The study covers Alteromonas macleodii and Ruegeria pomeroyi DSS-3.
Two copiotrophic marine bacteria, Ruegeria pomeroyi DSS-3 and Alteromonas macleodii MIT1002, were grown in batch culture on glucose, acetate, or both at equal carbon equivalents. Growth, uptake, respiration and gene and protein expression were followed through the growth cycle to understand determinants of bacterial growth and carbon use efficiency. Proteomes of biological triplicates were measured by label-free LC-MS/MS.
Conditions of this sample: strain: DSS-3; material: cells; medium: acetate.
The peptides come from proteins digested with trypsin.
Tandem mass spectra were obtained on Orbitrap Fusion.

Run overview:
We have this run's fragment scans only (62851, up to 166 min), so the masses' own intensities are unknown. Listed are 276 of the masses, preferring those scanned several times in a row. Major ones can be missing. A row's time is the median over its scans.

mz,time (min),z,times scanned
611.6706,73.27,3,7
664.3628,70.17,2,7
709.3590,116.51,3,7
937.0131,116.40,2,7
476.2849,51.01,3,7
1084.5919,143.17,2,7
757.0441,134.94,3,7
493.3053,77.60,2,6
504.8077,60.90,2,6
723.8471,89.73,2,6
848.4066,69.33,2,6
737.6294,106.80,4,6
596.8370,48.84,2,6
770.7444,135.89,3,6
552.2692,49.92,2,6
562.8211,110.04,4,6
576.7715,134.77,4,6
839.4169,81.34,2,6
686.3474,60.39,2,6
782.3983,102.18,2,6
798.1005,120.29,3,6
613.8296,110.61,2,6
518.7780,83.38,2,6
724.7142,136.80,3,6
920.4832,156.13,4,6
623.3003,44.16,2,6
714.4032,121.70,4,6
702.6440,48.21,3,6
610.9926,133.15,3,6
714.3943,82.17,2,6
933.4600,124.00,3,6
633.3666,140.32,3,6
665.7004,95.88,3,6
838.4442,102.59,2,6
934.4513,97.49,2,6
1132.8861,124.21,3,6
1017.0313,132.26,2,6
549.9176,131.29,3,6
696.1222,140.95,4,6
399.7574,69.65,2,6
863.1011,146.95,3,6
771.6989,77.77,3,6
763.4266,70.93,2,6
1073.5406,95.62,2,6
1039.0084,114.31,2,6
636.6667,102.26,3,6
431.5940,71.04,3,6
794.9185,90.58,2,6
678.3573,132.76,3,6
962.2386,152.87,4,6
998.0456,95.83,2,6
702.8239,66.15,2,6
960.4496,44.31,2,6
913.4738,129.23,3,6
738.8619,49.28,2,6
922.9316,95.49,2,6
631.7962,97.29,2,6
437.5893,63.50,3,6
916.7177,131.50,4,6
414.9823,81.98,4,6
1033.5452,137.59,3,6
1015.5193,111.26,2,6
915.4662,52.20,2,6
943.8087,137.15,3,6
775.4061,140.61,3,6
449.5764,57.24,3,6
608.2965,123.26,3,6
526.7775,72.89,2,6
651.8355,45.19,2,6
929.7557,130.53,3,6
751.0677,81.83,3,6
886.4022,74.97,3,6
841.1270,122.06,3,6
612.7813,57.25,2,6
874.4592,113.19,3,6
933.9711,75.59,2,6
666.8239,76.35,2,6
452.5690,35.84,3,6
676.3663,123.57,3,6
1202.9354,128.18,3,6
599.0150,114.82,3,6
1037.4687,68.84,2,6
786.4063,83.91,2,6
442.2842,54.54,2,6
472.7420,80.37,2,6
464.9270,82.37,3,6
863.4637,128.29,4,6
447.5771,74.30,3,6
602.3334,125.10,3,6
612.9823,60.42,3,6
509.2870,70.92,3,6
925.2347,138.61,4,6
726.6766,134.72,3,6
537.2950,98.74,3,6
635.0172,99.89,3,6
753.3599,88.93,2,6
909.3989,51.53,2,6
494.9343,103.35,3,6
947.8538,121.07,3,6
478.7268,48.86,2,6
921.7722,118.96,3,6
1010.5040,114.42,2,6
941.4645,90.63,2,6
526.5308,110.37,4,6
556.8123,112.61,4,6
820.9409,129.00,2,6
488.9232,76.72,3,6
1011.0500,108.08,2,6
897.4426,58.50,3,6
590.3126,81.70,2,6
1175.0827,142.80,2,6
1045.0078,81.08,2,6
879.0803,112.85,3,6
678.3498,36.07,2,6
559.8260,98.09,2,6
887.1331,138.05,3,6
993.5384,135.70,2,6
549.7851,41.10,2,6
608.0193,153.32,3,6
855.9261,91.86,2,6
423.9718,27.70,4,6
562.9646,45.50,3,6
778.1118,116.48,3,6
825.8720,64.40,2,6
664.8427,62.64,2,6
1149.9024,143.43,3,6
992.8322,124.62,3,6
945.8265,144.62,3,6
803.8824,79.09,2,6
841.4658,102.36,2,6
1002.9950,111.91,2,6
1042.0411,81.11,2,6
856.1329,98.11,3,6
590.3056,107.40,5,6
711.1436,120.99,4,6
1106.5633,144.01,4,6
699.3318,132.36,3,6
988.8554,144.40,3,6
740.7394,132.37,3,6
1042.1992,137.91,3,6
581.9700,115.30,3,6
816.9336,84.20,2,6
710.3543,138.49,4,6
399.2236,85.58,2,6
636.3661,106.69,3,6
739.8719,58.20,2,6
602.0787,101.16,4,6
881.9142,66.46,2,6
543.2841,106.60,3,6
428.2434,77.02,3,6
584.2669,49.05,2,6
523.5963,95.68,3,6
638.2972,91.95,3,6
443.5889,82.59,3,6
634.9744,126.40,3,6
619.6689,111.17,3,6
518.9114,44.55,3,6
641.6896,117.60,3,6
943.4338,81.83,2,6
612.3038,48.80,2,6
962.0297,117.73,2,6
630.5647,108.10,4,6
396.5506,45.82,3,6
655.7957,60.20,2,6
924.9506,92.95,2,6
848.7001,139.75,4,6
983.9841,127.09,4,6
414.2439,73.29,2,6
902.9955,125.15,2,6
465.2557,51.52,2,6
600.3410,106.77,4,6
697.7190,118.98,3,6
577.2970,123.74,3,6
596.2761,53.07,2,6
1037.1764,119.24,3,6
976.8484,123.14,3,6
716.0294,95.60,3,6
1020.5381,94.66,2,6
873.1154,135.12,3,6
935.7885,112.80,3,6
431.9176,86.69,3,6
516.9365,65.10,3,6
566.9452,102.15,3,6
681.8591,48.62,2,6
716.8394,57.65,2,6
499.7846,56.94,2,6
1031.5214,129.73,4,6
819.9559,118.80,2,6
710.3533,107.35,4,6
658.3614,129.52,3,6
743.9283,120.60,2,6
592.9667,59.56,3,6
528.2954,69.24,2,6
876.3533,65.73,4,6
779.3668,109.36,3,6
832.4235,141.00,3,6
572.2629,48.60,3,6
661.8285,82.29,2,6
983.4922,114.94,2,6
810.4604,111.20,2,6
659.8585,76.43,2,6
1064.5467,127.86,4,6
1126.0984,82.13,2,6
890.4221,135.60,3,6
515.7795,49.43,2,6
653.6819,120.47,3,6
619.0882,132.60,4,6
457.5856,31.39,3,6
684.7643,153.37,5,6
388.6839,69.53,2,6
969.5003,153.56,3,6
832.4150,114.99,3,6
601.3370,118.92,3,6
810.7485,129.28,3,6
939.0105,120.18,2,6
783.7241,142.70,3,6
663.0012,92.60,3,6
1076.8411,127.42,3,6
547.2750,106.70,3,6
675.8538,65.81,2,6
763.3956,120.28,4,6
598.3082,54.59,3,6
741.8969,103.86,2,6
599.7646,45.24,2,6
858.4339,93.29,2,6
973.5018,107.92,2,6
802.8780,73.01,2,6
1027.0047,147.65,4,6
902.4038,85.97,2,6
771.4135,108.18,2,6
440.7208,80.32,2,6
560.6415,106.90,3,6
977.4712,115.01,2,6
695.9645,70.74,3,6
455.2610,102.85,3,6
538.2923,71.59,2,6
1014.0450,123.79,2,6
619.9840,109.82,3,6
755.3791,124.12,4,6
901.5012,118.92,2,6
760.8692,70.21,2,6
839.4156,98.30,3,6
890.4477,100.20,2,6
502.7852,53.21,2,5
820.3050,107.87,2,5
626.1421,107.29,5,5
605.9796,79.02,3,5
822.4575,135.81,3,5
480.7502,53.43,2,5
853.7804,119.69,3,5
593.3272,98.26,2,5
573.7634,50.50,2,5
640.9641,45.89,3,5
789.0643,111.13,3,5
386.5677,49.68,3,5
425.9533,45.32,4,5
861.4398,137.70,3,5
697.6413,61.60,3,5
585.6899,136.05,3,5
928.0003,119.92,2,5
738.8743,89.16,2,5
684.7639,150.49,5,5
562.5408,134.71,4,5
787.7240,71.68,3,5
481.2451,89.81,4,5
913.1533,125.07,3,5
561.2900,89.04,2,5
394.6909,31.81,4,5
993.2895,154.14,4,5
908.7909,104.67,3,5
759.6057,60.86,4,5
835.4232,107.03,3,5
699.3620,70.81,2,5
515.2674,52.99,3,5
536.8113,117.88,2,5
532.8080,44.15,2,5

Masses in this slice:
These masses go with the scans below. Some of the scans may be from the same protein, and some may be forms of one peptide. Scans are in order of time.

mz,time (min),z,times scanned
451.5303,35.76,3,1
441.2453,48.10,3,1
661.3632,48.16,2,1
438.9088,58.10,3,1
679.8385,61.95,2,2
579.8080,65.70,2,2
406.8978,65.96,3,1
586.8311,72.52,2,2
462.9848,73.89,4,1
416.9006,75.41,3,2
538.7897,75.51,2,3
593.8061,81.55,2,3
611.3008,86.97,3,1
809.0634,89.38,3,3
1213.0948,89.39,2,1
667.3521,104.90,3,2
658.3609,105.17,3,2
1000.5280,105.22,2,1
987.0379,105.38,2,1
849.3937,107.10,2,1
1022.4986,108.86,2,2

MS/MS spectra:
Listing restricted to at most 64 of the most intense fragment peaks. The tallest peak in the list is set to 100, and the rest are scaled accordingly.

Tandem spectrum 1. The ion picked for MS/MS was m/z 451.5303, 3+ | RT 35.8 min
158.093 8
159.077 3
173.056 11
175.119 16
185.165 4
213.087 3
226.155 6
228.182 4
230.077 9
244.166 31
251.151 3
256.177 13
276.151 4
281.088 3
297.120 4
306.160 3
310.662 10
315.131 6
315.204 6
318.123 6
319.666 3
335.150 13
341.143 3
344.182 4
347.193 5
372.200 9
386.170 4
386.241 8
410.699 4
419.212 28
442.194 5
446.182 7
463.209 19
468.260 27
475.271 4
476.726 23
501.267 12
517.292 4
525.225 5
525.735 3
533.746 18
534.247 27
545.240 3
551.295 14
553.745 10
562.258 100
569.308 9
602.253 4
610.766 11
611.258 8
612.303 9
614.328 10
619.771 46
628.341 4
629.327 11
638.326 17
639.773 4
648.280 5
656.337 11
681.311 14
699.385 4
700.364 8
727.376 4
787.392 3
What each peak is: y1-NH3 (158.09), internal GD (173.06), y1 (175.12), b3 (230.08), y2-NH3 (318.12), y2 (335.15), y6-NH3^2+ (410.70), y6^2+ (419.21), y3-NH3 (446.18), y3 (463.21), y7^2+ (476.73), y8^2+ (533.75), y4 (534.25), y9-NH3^2+ (553.75), y9^2+ (562.26), y10-H2O^2+ (610.77), y10-NH3^2+ (611.26), y10^2+ (619.77), y11-NH3^2+ (639.77), y11^2+ (648.28), y5 (681.31)
Top candidate: GGDGNDRFAQC[Carbamidomethyl]R
Est. probability: 0.99

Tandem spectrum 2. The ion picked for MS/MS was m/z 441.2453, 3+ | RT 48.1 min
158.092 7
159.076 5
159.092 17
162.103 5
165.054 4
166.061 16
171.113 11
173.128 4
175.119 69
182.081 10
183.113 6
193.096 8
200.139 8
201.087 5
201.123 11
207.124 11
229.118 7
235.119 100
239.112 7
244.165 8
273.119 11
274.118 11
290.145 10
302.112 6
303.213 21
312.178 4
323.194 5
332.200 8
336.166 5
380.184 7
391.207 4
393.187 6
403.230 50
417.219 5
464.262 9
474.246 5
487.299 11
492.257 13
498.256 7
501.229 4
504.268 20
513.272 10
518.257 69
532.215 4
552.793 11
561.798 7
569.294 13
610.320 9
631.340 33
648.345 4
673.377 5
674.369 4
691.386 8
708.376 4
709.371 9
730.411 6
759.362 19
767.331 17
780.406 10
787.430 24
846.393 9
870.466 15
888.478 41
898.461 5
What each peak is: y1-NH3 (158.09), internal TG (159.08), y1 (175.12), b2-NH3 (183.11), b2 (200.14), internal ID-CO (201.12), internal PH-CO (207.12), internal ID (229.12), internal PH (235.12), internal HT (239.11), y2-NH3 (273.12), y2 (290.15), internal PHT (336.17), internal PHTG (393.19), y3 (403.23), internal KPHT (464.26), internal PHTGV (492.26), y4-NH3 (501.23), y9-H2O^2+ (504.27), y9^2+ (513.27), y4 (518.26), y10-H2O^2+ (552.79), y10^2+ (561.80), y5 (631.34), b7-H2O (673.38), b7 (691.39), y6 (730.41), y7 (787.43), y8-H2O (870.47), y8 (888.48)
Top candidate: AKPHTGVIDLDR
Est. probability: 0.99

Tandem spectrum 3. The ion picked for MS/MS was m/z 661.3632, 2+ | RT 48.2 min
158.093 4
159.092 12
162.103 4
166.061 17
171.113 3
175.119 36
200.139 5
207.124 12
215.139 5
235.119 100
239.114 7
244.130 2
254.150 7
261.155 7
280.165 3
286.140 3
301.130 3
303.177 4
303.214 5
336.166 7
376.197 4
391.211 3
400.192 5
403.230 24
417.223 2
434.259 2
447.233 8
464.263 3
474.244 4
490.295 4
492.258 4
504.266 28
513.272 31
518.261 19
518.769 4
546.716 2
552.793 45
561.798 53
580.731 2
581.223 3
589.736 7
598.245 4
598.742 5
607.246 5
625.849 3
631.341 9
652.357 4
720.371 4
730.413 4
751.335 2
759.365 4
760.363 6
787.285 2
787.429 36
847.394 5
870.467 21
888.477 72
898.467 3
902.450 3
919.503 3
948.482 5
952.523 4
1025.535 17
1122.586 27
The same neutral mass as scan 2, in a different charge state and at about the same time. Recurring here: scan 2's y3, y4, y5, y6, y7, y8, y9^2+ and y10^2+.
What each peak is: y1-NH3 (158.09), y1 (175.12), b2 (200.14), internal PH-CO (207.12), internal PH (235.12), internal HT (239.11), b3-NH3 (280.17), internal PHT (336.17), y3 (403.23), b4-NH3 (417.22), internal KPHT (464.26), internal PHTGV (492.26), y9-H2O^2+ (504.27), y9^2+ (513.27), y4 (518.26), y10-H2O^2+ (552.79), y10^2+ (561.80), y11^2+ (625.85), y5 (631.34), precursor-H2O^2+ (652.36), y6 (730.41), y7 (787.43), y8-H2O (870.47), y8 (888.48), b9 (919.50), y9 (1025.54), y10 (1122.59)
Top candidate: AKPHTGVIDLDR
Est. probability: 0.99

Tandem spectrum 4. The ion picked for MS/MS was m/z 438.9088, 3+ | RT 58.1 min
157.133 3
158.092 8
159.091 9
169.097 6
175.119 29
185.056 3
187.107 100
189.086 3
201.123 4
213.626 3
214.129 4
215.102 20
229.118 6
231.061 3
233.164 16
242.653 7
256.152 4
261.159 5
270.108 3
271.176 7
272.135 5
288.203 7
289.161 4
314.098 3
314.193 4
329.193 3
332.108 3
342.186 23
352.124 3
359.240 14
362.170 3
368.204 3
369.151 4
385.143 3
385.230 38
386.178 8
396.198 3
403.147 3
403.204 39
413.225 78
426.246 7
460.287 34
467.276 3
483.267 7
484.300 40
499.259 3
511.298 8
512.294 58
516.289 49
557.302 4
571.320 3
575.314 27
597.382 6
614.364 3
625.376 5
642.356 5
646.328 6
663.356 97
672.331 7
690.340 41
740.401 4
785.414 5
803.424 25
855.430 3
What each peak is: y1-NH3 (158.09), y1 (175.12), internal LD-CO (201.12), b2 (214.13), internal LD (229.12), internal DD (231.06), y2-NH3 (271.18), y2 (288.20), internal DDT-H2O (314.10), a3 (314.19), internal DDT (332.11), b3 (342.19), y3 (359.24), a4 (385.23), b4-NH3 (396.20), internal DDTA (403.15), b4 (413.23), y4 (460.29), a5 (484.30), b5 (512.29), y5-H2O (557.30), y5 (575.31), a6 (597.38), b6 (625.38), y6-H2O (672.33), y6 (690.34), b7 (740.40), y7-H2O (785.41), y7 (803.42), b8 (855.43)
Top candidate: RGQAVLDDTALR
Est. probability: 0.99
Apparently also in the isolation window: DVFLNNR, 2+, precursor 439.23. Ions: b2 (215.10), y2 (289.16), b3 (362.17), y3 (403.20), y4 (516.29), y5 (663.36)

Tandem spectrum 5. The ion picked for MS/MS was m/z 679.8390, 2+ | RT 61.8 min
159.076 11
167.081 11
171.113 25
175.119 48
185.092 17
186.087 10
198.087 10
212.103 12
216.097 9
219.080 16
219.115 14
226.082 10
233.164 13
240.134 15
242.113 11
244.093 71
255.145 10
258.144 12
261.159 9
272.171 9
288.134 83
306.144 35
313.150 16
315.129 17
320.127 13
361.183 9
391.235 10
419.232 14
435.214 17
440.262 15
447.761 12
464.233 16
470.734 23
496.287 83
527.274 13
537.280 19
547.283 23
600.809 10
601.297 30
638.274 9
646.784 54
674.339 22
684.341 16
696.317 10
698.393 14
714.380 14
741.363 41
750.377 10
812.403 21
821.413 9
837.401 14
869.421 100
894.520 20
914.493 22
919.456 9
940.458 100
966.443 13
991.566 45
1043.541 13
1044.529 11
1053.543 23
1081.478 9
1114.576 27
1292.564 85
What each peak is: b2 (159.08), y1 (175.12), internal GAG (186.09), internal SVA-H2O (240.13), internal SVA (258.14), b3-H2O (288.13), b3 (306.14), y3 (361.18), a4 (391.24), b4 (419.23), y9^2+ (435.21), y10^2+ (470.73), y11^2+ (527.27), b6 (547.28), y12^2+ (600.81), y6 (684.34), y7 (741.36), b9 (812.40), y9 (869.42), y10 (940.46), y11 (1053.54)
Top candidate: ASFLAGAGHSVADR
Est. probability: 0.90

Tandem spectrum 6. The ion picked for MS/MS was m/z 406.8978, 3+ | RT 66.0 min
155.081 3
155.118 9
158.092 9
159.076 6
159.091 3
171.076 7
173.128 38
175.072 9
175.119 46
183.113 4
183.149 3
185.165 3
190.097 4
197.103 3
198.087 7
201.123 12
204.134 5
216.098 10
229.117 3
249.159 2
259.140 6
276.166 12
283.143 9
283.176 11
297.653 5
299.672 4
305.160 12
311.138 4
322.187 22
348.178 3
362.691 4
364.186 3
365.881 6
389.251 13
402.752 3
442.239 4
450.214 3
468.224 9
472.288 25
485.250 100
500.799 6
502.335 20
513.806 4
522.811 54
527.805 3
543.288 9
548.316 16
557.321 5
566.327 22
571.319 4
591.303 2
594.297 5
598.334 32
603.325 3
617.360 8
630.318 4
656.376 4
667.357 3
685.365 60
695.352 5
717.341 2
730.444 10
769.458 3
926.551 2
What each peak is: y1-NH3 (158.09), b2 (175.07), y1 (175.12), y2-NH3 (259.14), y2 (276.17), y3 (389.25), internal GRLD (442.24), y8^2+ (472.29), y4 (502.34), y9-H2O^2+ (513.81), y9^2+ (522.81), y10-H2O^2+ (557.32), y10^2+ (566.33), y5 (617.36), y6 (730.44)
Top candidate: SSTGRLDLLTR
Est. probability: 0.99
Apparently also in the isolation window: GASLYFR, 2+, precursor 407.22. Ions: b3 (216.10), y2 (322.19), y3 (485.25), y4 (598.33), y5 (685.37)

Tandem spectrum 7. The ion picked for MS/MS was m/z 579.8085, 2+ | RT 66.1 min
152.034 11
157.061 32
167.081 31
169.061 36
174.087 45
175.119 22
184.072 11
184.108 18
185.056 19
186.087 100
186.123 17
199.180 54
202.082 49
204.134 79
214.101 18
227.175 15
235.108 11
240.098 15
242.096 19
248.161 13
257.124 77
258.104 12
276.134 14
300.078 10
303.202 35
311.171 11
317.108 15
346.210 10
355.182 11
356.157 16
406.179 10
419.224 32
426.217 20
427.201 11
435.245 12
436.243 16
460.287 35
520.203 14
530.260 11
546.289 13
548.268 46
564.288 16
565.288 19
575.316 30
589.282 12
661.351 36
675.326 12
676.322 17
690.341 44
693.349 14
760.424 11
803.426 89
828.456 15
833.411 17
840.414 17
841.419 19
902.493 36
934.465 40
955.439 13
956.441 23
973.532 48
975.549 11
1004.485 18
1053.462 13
Compared with scan 4, this peptide measures about 156.10 Da lighter. Recurring here: that scan's y1, y4, y5, y6 and y7. Shifted by that mass: scan 4's b3 to 186.09 (b2 here), b4 to 257.12 (b3 here).
What each peak is: b2-NH3 (169.06), y1 (175.12), b2 (186.09), b3-NH3 (240.10), b3 (257.12), y4 (460.29), y5 (575.32), y6 (690.34), y7 (803.43), y8 (902.49), y9 (973.53)
Top candidate: GQAVLDDTALR
Est. probability: 0.99
Apparently also in the isolation window: QMLAYKDEVIEGNTK, 3+, precursor 580.29. Ions: y2 (248.16), y4 (419.22), y5 (548.27), y6 (661.35), y7 (760.42), y9 (1004.49)

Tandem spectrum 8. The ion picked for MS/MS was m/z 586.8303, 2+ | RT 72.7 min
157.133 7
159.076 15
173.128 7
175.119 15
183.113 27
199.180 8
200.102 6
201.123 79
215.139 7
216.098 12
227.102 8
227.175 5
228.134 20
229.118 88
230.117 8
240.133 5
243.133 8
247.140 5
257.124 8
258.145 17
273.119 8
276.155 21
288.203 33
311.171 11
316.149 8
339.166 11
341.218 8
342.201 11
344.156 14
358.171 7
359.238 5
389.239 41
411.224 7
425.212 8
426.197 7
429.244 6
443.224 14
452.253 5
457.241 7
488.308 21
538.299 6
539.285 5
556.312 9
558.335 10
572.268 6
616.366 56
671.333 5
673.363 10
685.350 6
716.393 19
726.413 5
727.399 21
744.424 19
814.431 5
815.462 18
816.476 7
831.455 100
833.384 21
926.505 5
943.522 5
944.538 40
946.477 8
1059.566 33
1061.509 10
What each peak is: a2 (201.12), internal LE-CO (215.14), internal SQ (216.10), internal GAV (228.13), b2 (229.12), internal LE (243.13), internal QGA (257.12), y2-H2O (258.15), internal SQG (273.12), y2 (276.16), internal DIS (316.15), internal GAVL (341.22), b3 (342.20), internal SQGA (344.16), y3 (389.24), b4-H2O (411.22), y4 (488.31), b5-H2O (539.29), y6 (616.37), b7 (685.35), y7-H2O (726.41), y7-NH3 (727.40), y7 (744.42), y8-NH3 (814.43), y8 (831.46), y9 (944.54), y10 (1059.57)
Top candidate: IDISQGAVLEK
Est. probability: 0.50
Alternative assignments: IDLSQGAVLEK - 0.50

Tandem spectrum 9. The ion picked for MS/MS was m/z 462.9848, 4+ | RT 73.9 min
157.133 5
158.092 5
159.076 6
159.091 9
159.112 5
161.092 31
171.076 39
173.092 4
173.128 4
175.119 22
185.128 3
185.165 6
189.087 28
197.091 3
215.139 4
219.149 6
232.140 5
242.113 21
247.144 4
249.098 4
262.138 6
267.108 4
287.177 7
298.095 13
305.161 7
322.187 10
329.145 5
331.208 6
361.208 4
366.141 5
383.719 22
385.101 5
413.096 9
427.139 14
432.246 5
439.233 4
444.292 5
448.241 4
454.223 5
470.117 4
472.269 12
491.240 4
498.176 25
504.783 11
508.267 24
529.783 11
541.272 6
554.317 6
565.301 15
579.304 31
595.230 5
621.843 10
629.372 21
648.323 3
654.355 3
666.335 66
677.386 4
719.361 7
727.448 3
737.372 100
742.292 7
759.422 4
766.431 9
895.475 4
What each peak is: y1-NH3 (158.09), y1 (175.12), y2 (232.14), b2 (298.10), y3 (331.21), y7^2+ (383.72), b3 (427.14), y8-H2O^2+ (439.23), y4 (444.29), y8^2+ (448.24), b4 (498.18), y9^2+ (504.78), y10^2+ (554.32), b5 (595.23), y6 (629.37), b6 (742.29), y7 (766.43), y8 (895.48)
Top candidate: C[Carbamidomethyl]HEAPFVLEHGQIVGR
Est. probability: 0.99

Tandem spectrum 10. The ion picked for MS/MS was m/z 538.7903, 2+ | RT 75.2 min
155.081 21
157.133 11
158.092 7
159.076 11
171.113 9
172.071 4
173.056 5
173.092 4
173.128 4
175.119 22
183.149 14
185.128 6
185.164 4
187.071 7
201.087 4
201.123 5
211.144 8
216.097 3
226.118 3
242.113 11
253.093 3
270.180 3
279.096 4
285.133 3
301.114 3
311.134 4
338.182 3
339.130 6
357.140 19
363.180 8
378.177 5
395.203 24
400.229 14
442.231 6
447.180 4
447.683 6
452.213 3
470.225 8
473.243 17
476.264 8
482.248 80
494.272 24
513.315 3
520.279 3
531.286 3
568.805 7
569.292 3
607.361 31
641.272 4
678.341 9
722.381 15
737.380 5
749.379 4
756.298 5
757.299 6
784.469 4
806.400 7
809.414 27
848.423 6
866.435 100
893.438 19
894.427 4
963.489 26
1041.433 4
What each peak is: internal PG (155.08), y1-NH3 (158.09), y1 (175.12), a2 (183.15), b2 (211.14), internal PGS (242.11), internal LVG (270.18), y2 (338.18), internal PGSD (357.14), y3-NH3 (378.18), y3 (395.20), a5 (442.23), b5-H2O (452.21), b5 (470.23), y9-H2O^2+ (473.24), y4-H2O (476.26), y9^2+ (482.25), y4 (494.27), internal PGSDLV (569.29), y5 (607.36), y6 (722.38), y7 (809.41), y8-H2O (848.42), y8 (866.44), y9 (963.49)
Top candidate: LPGSDLVGYR
Est. probability: 0.99

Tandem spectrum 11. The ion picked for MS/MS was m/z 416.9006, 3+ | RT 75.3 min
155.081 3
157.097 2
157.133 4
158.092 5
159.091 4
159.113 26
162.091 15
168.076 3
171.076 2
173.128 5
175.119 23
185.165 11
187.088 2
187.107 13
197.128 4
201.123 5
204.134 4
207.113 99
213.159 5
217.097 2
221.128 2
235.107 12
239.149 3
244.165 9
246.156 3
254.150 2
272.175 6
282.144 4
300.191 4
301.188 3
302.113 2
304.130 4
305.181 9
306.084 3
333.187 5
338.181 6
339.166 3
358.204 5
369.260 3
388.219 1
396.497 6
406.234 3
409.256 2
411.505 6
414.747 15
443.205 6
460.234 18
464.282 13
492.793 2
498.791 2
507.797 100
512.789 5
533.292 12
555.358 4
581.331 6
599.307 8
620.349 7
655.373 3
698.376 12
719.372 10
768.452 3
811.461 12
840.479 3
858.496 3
What each peak is: internal PG (155.08), y1-NH3 (158.09), internal SV-CO (159.11), y1 (175.12), internal VL-CO (185.17), internal SV (187.11), a2 (207.11), internal VL (213.16), b2-H2O (217.10), b2 (235.11), internal SVL (300.19), b3-H2O (304.13), y6^2+ (358.20), internal LVR (369.26), y7-NH3^2+ (406.23), y7^2+ (414.75), y4-NH3 (443.21), y4 (460.23), y8^2+ (464.28), y9-H2O^2+ (498.79), y9^2+ (507.80), y10^2+ (581.33), y5-NH3 (599.31), y6-NH3 (698.38), y7-NH3 (811.46)
Top candidate: SFSVLVRPGMR
Est. probability: 0.99

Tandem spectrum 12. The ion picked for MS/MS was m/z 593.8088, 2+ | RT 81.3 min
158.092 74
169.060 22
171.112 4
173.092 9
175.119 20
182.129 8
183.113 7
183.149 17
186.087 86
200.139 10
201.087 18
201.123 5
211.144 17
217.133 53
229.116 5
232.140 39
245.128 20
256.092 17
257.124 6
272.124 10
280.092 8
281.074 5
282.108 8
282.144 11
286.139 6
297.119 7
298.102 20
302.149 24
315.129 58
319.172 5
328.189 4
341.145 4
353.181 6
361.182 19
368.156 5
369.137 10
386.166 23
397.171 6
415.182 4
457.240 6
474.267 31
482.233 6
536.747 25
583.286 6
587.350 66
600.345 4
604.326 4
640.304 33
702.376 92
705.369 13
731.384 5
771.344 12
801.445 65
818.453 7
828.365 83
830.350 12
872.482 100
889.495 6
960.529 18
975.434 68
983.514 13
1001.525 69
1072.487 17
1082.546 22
What each peak is: a2 (158.09), b2-NH3 (169.06), internal AV (171.11), internal AE-CO (173.09), y1 (175.12), b2 (186.09), internal AE (201.09), y2 (232.14), internal AEA (272.12), internal AVD (286.14), b3-H2O (297.12), b3-NH3 (298.10), b3 (315.13), internal VDI (328.19), y3 (361.18), b4-H2O (368.16), b4-NH3 (369.14), b4 (386.17), internal EAVD (415.18), y4-NH3 (457.24), y4 (474.27), y5 (587.35), y6 (702.38), y7 (801.45), y8 (872.48), y9-H2O (983.51), y9 (1001.53)
Top candidate: NAEAVDILEGR
Est. probability: 0.99
Apparently also in the isolation window: IPFGMGTYGSR, 2+, precursor 593.29. Ions: b2 (211.14), y3 (319.17), y4 (482.23), y5 (583.29), y6 (640.30), y7 (771.34), y8 (828.37), y9 (975.43), y10 (1072.49)

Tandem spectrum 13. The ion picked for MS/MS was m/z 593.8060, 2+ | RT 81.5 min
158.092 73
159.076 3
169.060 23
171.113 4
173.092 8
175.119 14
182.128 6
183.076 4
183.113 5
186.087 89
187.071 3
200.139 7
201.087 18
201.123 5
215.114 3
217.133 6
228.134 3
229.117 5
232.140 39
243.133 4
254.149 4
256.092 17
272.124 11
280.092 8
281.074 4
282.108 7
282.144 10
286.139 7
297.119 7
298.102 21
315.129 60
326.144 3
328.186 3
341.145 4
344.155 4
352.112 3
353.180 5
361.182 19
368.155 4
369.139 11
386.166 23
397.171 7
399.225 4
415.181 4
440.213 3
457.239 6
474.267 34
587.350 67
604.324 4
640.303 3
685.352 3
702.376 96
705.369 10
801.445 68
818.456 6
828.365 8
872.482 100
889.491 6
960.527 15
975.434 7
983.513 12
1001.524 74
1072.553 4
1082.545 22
Same precursor as scan 12 and at about the same time. Shared peaks include scan 12's y2, y3, y4, y5, y6, y7, y8 and y9.
What each peak is: a2 (158.09), internal EG-CO (159.08), b2-NH3 (169.06), internal AV (171.11), internal AE-CO (173.09), y1 (175.12), internal AE-H2O (183.08), b2 (186.09), internal EG (187.07), internal AE (201.09), internal DI-CO (201.12), y2-NH3 (215.11), internal DI (229.12), y2 (232.14), internal LE (243.13), internal AEA (272.12), internal AVD (286.14), b3-H2O (297.12), b3-NH3 (298.10), b3 (315.13), internal VDI (328.19), y3-NH3 (344.16), y3 (361.18), b4-H2O (368.16), b4-NH3 (369.14), b4 (386.17), internal AVDI (399.23), internal EAVD (415.18), y4-NH3 (457.24), y4 (474.27), y5 (587.35), y6-NH3 (685.35), y6 (702.38), y7 (801.45), y8 (872.48), y9-H2O (983.51), y9 (1001.52), y10 (1072.55)
Top candidate: NAEAVDILEGR
Est. probability: 0.99

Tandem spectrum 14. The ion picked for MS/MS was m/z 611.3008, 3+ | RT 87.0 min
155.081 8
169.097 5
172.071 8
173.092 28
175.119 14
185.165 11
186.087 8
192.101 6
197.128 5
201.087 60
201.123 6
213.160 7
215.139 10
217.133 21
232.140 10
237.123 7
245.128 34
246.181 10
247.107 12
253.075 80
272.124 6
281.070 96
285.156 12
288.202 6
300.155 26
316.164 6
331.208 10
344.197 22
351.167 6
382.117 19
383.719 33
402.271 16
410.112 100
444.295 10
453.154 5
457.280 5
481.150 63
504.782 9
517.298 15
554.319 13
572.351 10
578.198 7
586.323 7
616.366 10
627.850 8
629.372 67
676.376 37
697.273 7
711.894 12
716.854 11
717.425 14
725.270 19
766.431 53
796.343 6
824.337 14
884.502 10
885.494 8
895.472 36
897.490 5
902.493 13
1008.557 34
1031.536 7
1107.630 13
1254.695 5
Relative to scan 9, this peptide measures about 17.03 Da lighter. Shared peaks include that scan's y3, y4, y6, y7, y7^2+, y8, y9^2+ and y10^2+. Moved by the same mass: that scan's b2 to 281.07, b3 to 410.11, b4 to 481.15, b5 to 578.20, b6 to 725.27.
What each peak is: internal AP (169.10), internal EA-CO (173.09), y1 (175.12), internal VL-CO (185.17), internal GQ (186.09), internal EA (201.09), internal VL (213.16), internal PF-CO (217.13), y2 (232.14), internal PF (245.13), a2 (253.08), b2 (281.07), internal APF (316.16), y3 (331.21), internal PFV (344.20), a3 (382.12), y7^2+ (383.72), b3 (410.11), y4 (444.30), a4 (453.15), internal PFVL (457.28), b4 (481.15), y9^2+ (504.78), y10^2+ (554.32), y5 (572.35), b5 (578.20), internal PFVLE (586.32), y11^2+ (627.85), y6 (629.37), y12^2+ (676.38), a6 (697.27), y13^2+ (711.89), b6 (725.27), y7 (766.43), a7 (796.34), b7 (824.34), y8 (895.47), y9 (1008.56), y10 (1107.63), y11 (1254.70)
Top candidate: C[Pyro-carbamidomethyl]HEAPFVLEHGQIVGR
Est. probability: 0.75

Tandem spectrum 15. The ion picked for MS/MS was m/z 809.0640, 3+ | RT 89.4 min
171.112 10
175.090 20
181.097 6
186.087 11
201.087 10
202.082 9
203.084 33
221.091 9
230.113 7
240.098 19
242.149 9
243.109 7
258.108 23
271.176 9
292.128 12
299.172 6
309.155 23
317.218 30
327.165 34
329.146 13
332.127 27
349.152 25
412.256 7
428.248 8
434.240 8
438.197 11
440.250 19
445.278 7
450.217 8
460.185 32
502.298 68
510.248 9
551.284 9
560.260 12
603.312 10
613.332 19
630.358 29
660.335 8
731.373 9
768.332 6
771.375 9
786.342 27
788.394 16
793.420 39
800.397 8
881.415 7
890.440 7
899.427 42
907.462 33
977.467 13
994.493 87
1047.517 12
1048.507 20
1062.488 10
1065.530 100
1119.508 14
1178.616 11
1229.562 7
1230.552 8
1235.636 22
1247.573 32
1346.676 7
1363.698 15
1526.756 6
What each peak is: internal GI (171.11), a2 (175.09), internal QG (186.09), internal AE (201.09), internal SN (202.08), b2 (203.08), internal YG (221.09), internal TQ (230.11), internal EQ-H2O (240.10), internal QL (242.15), internal GQG (243.11), internal EQ (258.11), internal YQ (292.13), internal QGL (299.17), internal QPT-H2O (309.16), y3 (317.22), internal QPT (327.17), internal AEQ (329.15), b3 (332.13), internal YQG (349.15), y4-NH3 (428.25), internal PTQL (440.25), y4 (445.28), b4 (460.19), y5 (502.30), internal PTQLY (603.31), y6-NH3 (613.33), y6 (630.36), internal PTQLYG (660.34), b7-H2O (768.33), b7 (786.34), y7 (793.42), b8-H2O (881.42), y8-NH3 (890.44), b8 (899.43), y8 (907.46), y9-NH3 (977.47), y9 (994.49), y10-NH3 (1048.51), b9 (1062.49), y10 (1065.53), b10 (1119.51), y11 (1178.62), b12-H2O (1229.56), b12-NH3 (1230.55), y12 (1235.64), b12 (1247.57), y14-NH3 (1346.68), y14 (1363.70), y15 (1526.76)
Top candidate: MAEQPTQLYGAGIASNYQGQGLK
Est. probability: 0.99

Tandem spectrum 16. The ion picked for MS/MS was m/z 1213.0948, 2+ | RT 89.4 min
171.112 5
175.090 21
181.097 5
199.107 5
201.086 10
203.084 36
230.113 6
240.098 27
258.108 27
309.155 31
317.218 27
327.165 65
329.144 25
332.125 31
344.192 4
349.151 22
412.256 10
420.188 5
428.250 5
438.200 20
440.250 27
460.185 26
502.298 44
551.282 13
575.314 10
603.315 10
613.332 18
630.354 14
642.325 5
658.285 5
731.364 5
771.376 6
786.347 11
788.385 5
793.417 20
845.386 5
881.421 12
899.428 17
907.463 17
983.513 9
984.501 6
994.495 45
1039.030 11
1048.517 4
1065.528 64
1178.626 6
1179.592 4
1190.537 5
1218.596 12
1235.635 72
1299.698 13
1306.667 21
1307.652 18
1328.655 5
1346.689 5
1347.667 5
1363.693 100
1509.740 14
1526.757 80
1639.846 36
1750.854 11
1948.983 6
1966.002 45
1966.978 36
Same neutral mass as scan 15, in a different charge state and at about the same time. The peaks in common include scan 15's y7, y8, y9, y10, y11, y12, y14 and y15.
What each peak is: internal GI (171.11), a2 (175.09), internal PT-H2O (181.10), internal PT (199.11), internal AE (201.09), b2 (203.08), internal TQ (230.11), internal EQ-H2O (240.10), internal EQ (258.11), internal QPT-H2O (309.16), y3 (317.22), internal QPT (327.17), internal AEQ (329.14), b3 (332.13), internal YQG (349.15), y4-NH3 (428.25), internal PTQL (440.25), b4 (460.19), y5 (502.30), internal PTQLY (603.32), y6-NH3 (613.33), y6 (630.35), b6 (658.29), b7 (786.35), y7 (793.42), b8-H2O (881.42), b8 (899.43), y8 (907.46), y19^2+ (983.51), y9 (994.50), y20-NH3^2+ (1039.03), y10-NH3 (1048.52), y10 (1065.53), y11 (1178.63), b11 (1190.54), y12-NH3 (1218.60), y12 (1235.64), y13 (1306.67), y14 (1363.69), y15-NH3 (1509.74), y15 (1526.76), y16 (1639.85), y17-NH3 (1750.85), y19-NH3 (1948.98), y19 (1966.00)
Top candidate: MAEQPTQLYGAGIASNYQGQGLK
Est. probability: 0.99

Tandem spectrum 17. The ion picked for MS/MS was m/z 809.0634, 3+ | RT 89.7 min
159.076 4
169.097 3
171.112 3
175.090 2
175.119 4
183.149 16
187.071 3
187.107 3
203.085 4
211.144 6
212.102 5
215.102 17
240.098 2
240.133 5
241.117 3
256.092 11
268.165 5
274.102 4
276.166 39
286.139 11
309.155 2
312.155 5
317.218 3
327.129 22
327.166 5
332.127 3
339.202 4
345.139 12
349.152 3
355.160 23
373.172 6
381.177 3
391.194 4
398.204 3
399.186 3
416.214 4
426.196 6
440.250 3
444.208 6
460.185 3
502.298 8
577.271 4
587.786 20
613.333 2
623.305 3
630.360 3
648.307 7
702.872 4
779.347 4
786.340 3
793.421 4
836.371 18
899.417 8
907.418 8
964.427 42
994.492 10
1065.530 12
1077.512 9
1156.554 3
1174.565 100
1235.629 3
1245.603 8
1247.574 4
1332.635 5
The same precursor as scan 15 and at about the same time. Recurring here: scan 15's b12, y3, y5, y6, y7, y9, y10 and y12.
What each peak is: a2 (175.09), b2 (203.09), y3 (317.22), b3 (332.13), b4 (460.19), y5 (502.30), y6-NH3 (613.33), y6 (630.36), b7 (786.34), y7 (793.42), y9 (994.49), y10 (1065.53), y12 (1235.63), b12 (1247.57)
Top candidate: MAEQPTQLYGAGIASNYQGQGLK
Est. probability: 0.90
Apparently also in the isolation window: VDASAPIGAGMAWDTR, 2+, precursor 809.39. Ions: y1 (175.12), b2 (215.10), y2 (276.17), b3 (286.14), b4 (373.17), y3 (391.19), b5 (444.21), y4 (577.27), y5 (648.31), y6 (779.35), y7 (836.37), y9 (964.43), y10 (1077.51), y11 (1174.57), y12 (1245.60), y13 (1332.64)

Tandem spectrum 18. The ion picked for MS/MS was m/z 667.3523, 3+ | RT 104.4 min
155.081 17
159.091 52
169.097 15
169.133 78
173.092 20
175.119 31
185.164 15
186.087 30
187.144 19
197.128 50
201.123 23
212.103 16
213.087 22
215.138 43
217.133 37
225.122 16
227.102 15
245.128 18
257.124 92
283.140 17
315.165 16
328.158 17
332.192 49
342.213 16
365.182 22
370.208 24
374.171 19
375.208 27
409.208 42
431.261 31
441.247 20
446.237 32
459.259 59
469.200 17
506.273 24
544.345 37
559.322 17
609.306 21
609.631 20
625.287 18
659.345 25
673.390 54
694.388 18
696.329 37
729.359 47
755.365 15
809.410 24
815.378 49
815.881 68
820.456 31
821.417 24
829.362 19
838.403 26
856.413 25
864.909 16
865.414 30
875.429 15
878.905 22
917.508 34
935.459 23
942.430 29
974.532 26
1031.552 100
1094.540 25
What each peak is: internal AGG (186.09), y2-NH3 (201.12), internal GGP (212.10), b3 (257.12), y3-NH3 (315.17), y3 (332.19), a4 (342.21), b4 (370.21), internal PFE (374.17), y4 (431.26), b5 (441.25), y8^2+ (459.26), y5 (544.35), y6 (673.39), b9 (755.37), y7 (820.46), b10-H2O (838.40), b10 (856.41), y8 (917.51), y9 (974.53), y10 (1031.55)
Top candidate: AGQIAGGAETIGGPFELVNAK
Est. probability: 0.99

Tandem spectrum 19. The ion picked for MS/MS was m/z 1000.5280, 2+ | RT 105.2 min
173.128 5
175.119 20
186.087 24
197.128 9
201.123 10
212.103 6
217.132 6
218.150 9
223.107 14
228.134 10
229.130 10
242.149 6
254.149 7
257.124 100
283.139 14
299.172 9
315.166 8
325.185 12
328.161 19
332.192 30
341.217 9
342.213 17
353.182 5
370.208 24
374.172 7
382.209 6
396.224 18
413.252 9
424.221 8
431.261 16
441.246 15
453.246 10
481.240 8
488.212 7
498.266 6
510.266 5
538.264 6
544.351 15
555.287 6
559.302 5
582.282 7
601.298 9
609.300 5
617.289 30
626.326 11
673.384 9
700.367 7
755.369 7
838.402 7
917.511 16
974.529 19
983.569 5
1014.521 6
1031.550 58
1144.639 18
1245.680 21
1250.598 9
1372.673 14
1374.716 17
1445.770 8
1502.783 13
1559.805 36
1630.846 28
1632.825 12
Same neutral mass as scan 18, in a different charge state. The peaks in common include that scan's b9, y3, y4, y5, y6, y8, y9 and y10.
What each peak is: internal GQ (186.09), y2-NH3 (201.12), internal GGP (212.10), y2 (218.15), internal IGG (228.13), a3 (229.13), internal QI (242.15), b3 (257.12), internal GQI (299.17), y3-NH3 (315.17), internal IGGP (325.19), y3 (332.19), a4 (342.21), b4-NH3 (353.18), b4 (370.21), internal PFE (374.17), y4-H2O (413.25), b5-NH3 (424.22), y4 (431.26), b5 (441.25), b6-NH3 (481.24), b6 (498.27), b7-NH3 (538.26), y5 (544.35), b7 (555.29), b8-NH3 (609.30), b8 (626.33), y6 (673.38), internal PFELVN (700.37), b9 (755.37), b10-H2O (838.40), y8 (917.51), y9 (974.53), y10-NH3 (1014.52), y10 (1031.55), y11 (1144.64), y12 (1245.68), y13 (1374.72), y14 (1445.77), y15 (1502.78), y16 (1559.81), y17 (1630.85)
Top candidate: AGQIAGGAETIGGPFELVNAK
Est. probability: 0.99

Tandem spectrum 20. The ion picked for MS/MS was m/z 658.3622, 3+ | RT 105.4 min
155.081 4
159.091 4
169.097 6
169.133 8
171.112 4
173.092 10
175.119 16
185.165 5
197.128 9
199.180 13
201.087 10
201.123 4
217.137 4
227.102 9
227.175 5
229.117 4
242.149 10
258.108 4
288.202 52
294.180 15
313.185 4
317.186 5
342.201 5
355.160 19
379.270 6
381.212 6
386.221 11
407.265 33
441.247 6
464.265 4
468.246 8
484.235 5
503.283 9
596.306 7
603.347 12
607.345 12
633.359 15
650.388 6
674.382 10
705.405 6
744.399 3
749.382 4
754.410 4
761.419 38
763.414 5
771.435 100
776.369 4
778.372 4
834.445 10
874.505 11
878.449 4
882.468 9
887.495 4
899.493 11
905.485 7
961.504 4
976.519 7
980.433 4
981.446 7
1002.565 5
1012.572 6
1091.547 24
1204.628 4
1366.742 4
What each peak is: internal PA (169.10), internal PV-CO (169.13), a2 (173.09), y1 (175.12), internal PV (197.13), b2 (201.09), internal SL (201.12), internal EP (227.10), internal LD (229.12), internal QI (242.15), internal EQ (258.11), y2 (288.20), internal PPV (294.18), internal LDL (342.20), internal PEQ (355.16), y7^2+ (386.22), internal PPVL (407.27), y8-H2O^2+ (441.25), internal LPEQ (468.25), internal PEQIQ (596.31), y5 (603.35), b6 (607.35), internal PPVLPE (633.36), y6 (674.38), y7-NH3 (754.41), y7 (771.44), y8-NH3 (882.47), y8 (899.49), b9 (961.50), y9 (1012.57), y12 (1366.74)
Top candidate: AEPPVLPEQIQPASLDLR
Est. probability: 0.99

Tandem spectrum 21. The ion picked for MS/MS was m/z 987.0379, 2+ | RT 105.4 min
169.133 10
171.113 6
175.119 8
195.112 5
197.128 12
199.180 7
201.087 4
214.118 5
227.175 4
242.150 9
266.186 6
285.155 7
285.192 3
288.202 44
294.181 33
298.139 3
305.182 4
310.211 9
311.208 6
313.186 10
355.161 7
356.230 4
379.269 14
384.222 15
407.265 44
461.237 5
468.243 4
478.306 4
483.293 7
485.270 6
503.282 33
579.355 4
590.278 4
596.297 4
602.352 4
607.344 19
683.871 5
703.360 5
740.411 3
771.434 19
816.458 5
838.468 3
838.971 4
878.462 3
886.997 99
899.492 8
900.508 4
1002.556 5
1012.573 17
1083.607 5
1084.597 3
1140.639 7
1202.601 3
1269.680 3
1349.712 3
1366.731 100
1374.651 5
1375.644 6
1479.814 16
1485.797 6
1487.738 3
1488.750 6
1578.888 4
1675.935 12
Same neutral mass as scan 20, in a different charge state and at about the same time. Shared peaks include scan 20's b2, b6, y1, y2, y7, y8, y9 and y12.
What each peak is: internal PV-CO (169.13), y1 (175.12), internal PP (195.11), internal PV (197.13), b2 (201.09), internal QI (242.15), y2 (288.20), internal PPV (294.18), b3 (298.14), internal PVL (310.21), internal PEQ (355.16), internal PPVL (407.27), internal LPEQ (468.24), b6 (607.34), y12^2+ (683.87), y13^2+ (740.41), y7 (771.43), y15^2+ (838.47), y15^2+ isotope (838.97), y16^2+ (887.00), y8 (899.49), y9 (1012.57), y10 (1140.64), y11 (1269.68), y12-NH3 (1349.71), y12 (1366.73), y13 (1479.81), y14 (1578.89), y15 (1675.94)
Top candidate: AEPPVLPEQIQPASLDLR
Est. probability: 0.99
Apparently also in the isolation window: LLNGEVDYKSQAVNLTQAPVLLEGQEK, 3+, precursor 986.19. Ions: b2 (227.18), y4 (461.24), y5 (590.28), y6 (703.36), y10 (1083.61)

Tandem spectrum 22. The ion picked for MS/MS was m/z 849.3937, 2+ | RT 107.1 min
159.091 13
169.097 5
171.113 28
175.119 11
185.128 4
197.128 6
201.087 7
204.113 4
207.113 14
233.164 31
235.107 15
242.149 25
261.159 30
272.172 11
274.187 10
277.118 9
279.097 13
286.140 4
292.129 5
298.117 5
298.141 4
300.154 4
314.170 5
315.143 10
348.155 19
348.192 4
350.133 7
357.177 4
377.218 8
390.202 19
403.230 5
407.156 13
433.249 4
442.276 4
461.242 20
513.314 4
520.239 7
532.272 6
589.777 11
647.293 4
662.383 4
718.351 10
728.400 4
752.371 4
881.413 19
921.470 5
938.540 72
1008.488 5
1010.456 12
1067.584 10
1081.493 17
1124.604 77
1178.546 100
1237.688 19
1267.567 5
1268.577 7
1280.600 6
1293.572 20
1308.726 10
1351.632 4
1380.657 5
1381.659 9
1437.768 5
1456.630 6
What each peak is: imm. W (159.09), b2 (171.11), y1 (175.12), b3 (242.15), y2 (274.19), internal GAY (292.13), internal PAE (298.14), internal AYD (350.13), y3 (403.23), internal GAYD (407.16), b5 (520.24), y4 (532.27), y9^2+ (589.78), y10^2+ (647.29), y5 (718.35), y6 (881.41), y7 (1010.46), y8 (1081.49), y9 (1178.55), y10 (1293.57), y11 (1456.63)
Top candidate: IGAYDPAEYWEEVR
Est. probability: 0.99
Apparently also in the isolation window: LFEAIGEPLNTAGLPR, 2+, precursor 849.46. Ions: b2 (261.16), y2 (272.17), b3 (390.20), y4 (442.28), b4 (461.24), y5 (513.31), y7 (728.40), y9 (938.54), y10 (1067.58), y11 (1124.60), y12 (1237.69), y13 (1308.73), y14 (1437.77)

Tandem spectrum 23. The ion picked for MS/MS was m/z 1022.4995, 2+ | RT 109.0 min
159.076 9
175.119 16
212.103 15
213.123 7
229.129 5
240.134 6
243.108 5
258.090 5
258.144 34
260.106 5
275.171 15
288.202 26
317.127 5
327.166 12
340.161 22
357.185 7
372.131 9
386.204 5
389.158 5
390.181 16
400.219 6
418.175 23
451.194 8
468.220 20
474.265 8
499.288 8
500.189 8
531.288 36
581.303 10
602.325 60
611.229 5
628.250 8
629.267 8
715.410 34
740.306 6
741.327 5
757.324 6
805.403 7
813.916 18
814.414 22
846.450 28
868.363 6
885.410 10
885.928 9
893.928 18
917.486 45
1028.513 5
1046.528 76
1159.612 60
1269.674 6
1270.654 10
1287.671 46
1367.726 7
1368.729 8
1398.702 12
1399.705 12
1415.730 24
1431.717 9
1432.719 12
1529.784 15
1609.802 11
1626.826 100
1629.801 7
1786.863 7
What each peak is: b2 (159.08), y1 (175.12), internal PN (212.10), b3-H2O (240.13), internal NQ (243.11), internal C[Carbamidomethyl]P (258.09), b3 (258.14), internal VC[Carbamidomethyl] (260.11), y2 (288.20), internal GVC[Carbamidomethyl] (317.13), internal PNQ (340.16), internal C[Carbamidomethyl]PN (372.13), a4 (390.18), y3-NH3 (400.22), b4 (418.18), internal PNQQ (468.22), y4 (474.27), internal C[Carbamidomethyl]PNQ (500.19), y5 (531.29), internal PNQQI (581.30), y6 (602.33), b6 (629.27), y7 (715.41), b7-NH3 (740.31), b7 (757.32), y15-NH3^2+ (805.40), y15^2+ (813.92), y15^2+ isotope (814.41), y8 (846.45), b8-NH3 (868.36), y16-NH3^2+ (885.41), y16^2+ (893.93), y9 (917.49), y10-H2O (1028.51), y10 (1046.53), y11 (1159.61), y12-NH3 (1270.65), y12 (1287.67), y13-NH3 (1398.70), y13-NH3 isotope (1399.71), y13 (1415.73), y14 (1529.78), y15-NH3 (1609.80), y15 (1626.83), y16 (1786.86)
Top candidate: TGVC[Carbamidomethyl]PNQQIEAMIAGGEIR
Est. probability: 0.99

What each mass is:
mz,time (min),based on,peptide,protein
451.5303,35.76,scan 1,GGDGNDRFAQC[Carbamidomethyl]R,senC
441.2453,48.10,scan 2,AKPHTGVIDLDR,2''-deoxycytidine 5''-triphosphate deaminase-like protein (Q5LQJ2)
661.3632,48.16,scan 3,AKPHTGVIDLDR,2''-deoxycytidine 5''-triphosphate deaminase-like protein (Q5LQJ2)
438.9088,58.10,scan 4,RGQAVLDDTALR,2''-deoxycytidine 5''-triphosphate deaminase-like protein (Q5LQJ2)
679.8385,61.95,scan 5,ASFLAGAGHSVADR,2''-deoxycytidine 5''-triphosphate deaminase-like protein (Q5LQJ2)
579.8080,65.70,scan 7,GQAVLDDTALR,2''-deoxycytidine 5''-triphosphate deaminase-like protein (Q5LQJ2)
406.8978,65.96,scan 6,SSTGRLDLLTR,2''-deoxycytidine 5''-triphosphate deaminase-like protein (Q5LQJ2)
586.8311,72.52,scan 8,IDISQGAVLEK (I or L uncertain),2''-deoxycytidine 5''-triphosphate deaminase-like protein (Q5LQJ2)
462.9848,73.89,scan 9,C[Carbamidomethyl]HEAPFVLEHGQIVGR,2''-deoxycytidine 5''-triphosphate deaminase-like protein (Q5LQJ2)
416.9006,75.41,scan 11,SFSVLVRPGMR,2''-deoxycytidine 5''-triphosphate deaminase-like protein (Q5LQJ2)
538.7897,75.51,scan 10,LPGSDLVGYR,2''-deoxycytidine 5''-triphosphate deaminase-like protein (Q5LQJ2)
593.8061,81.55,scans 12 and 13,NAEAVDILEGR,senC
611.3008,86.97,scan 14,C[Pyro-carbamidomethyl]HEAPFVLEHGQIVGR (uncertain),"2''-deoxycytidine 5''-triphosphate deaminase-like protein (Q5LQJ2), if the peptide is right"
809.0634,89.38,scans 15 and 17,MAEQPTQLYGAGIASNYQGQGLK,2''-deoxycytidine 5''-triphosphate deaminase-like protein (Q5LQJ2)
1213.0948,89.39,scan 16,MAEQPTQLYGAGIASNYQGQGLK,2''-deoxycytidine 5''-triphosphate deaminase-like protein (Q5LQJ2)
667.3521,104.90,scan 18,AGQIAGGAETIGGPFELVNAK,senC
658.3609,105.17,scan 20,AEPPVLPEQIQPASLDLR,2''-deoxycytidine 5''-triphosphate deaminase-like protein (Q5LQJ2)
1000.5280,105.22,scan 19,AGQIAGGAETIGGPFELVNAK,senC
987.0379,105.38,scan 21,AEPPVLPEQIQPASLDLR,2''-deoxycytidine 5''-triphosphate deaminase-like protein (Q5LQJ2)
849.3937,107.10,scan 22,IGAYDPAEYWEEVR,2''-deoxycytidine 5''-triphosphate deaminase-like protein (Q5LQJ2)
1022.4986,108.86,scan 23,TGVC[Carbamidomethyl]PNQQIEAMIAGGEIR,2''-deoxycytidine 5''-triphosphate deaminase-like protein (Q5LQJ2)

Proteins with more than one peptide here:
- Scans 1, 12, 13, 18 and 19: 3 peptides of Regulatory protein SenC (senC, Q5LLQ6). These scans cover residues 26-58 and 92-102 of its 206 residues.
- Scans 2, 3, 4, 5, 6, 7, 8, 9, 10, 11, 15, 16, 17, 20, 21, 22 and 23: 13 peptides of 2''-deoxycytidine 5''-triphosphate deaminase-like protein (SPO2498, Q5LQJ2). These scans cover residues 2-38, 48-61, 70-80, 106-116, 144-154, 162-173, 200-235, 307-322 and 328-350 of its 359 residues. Scan 14 may belong here too.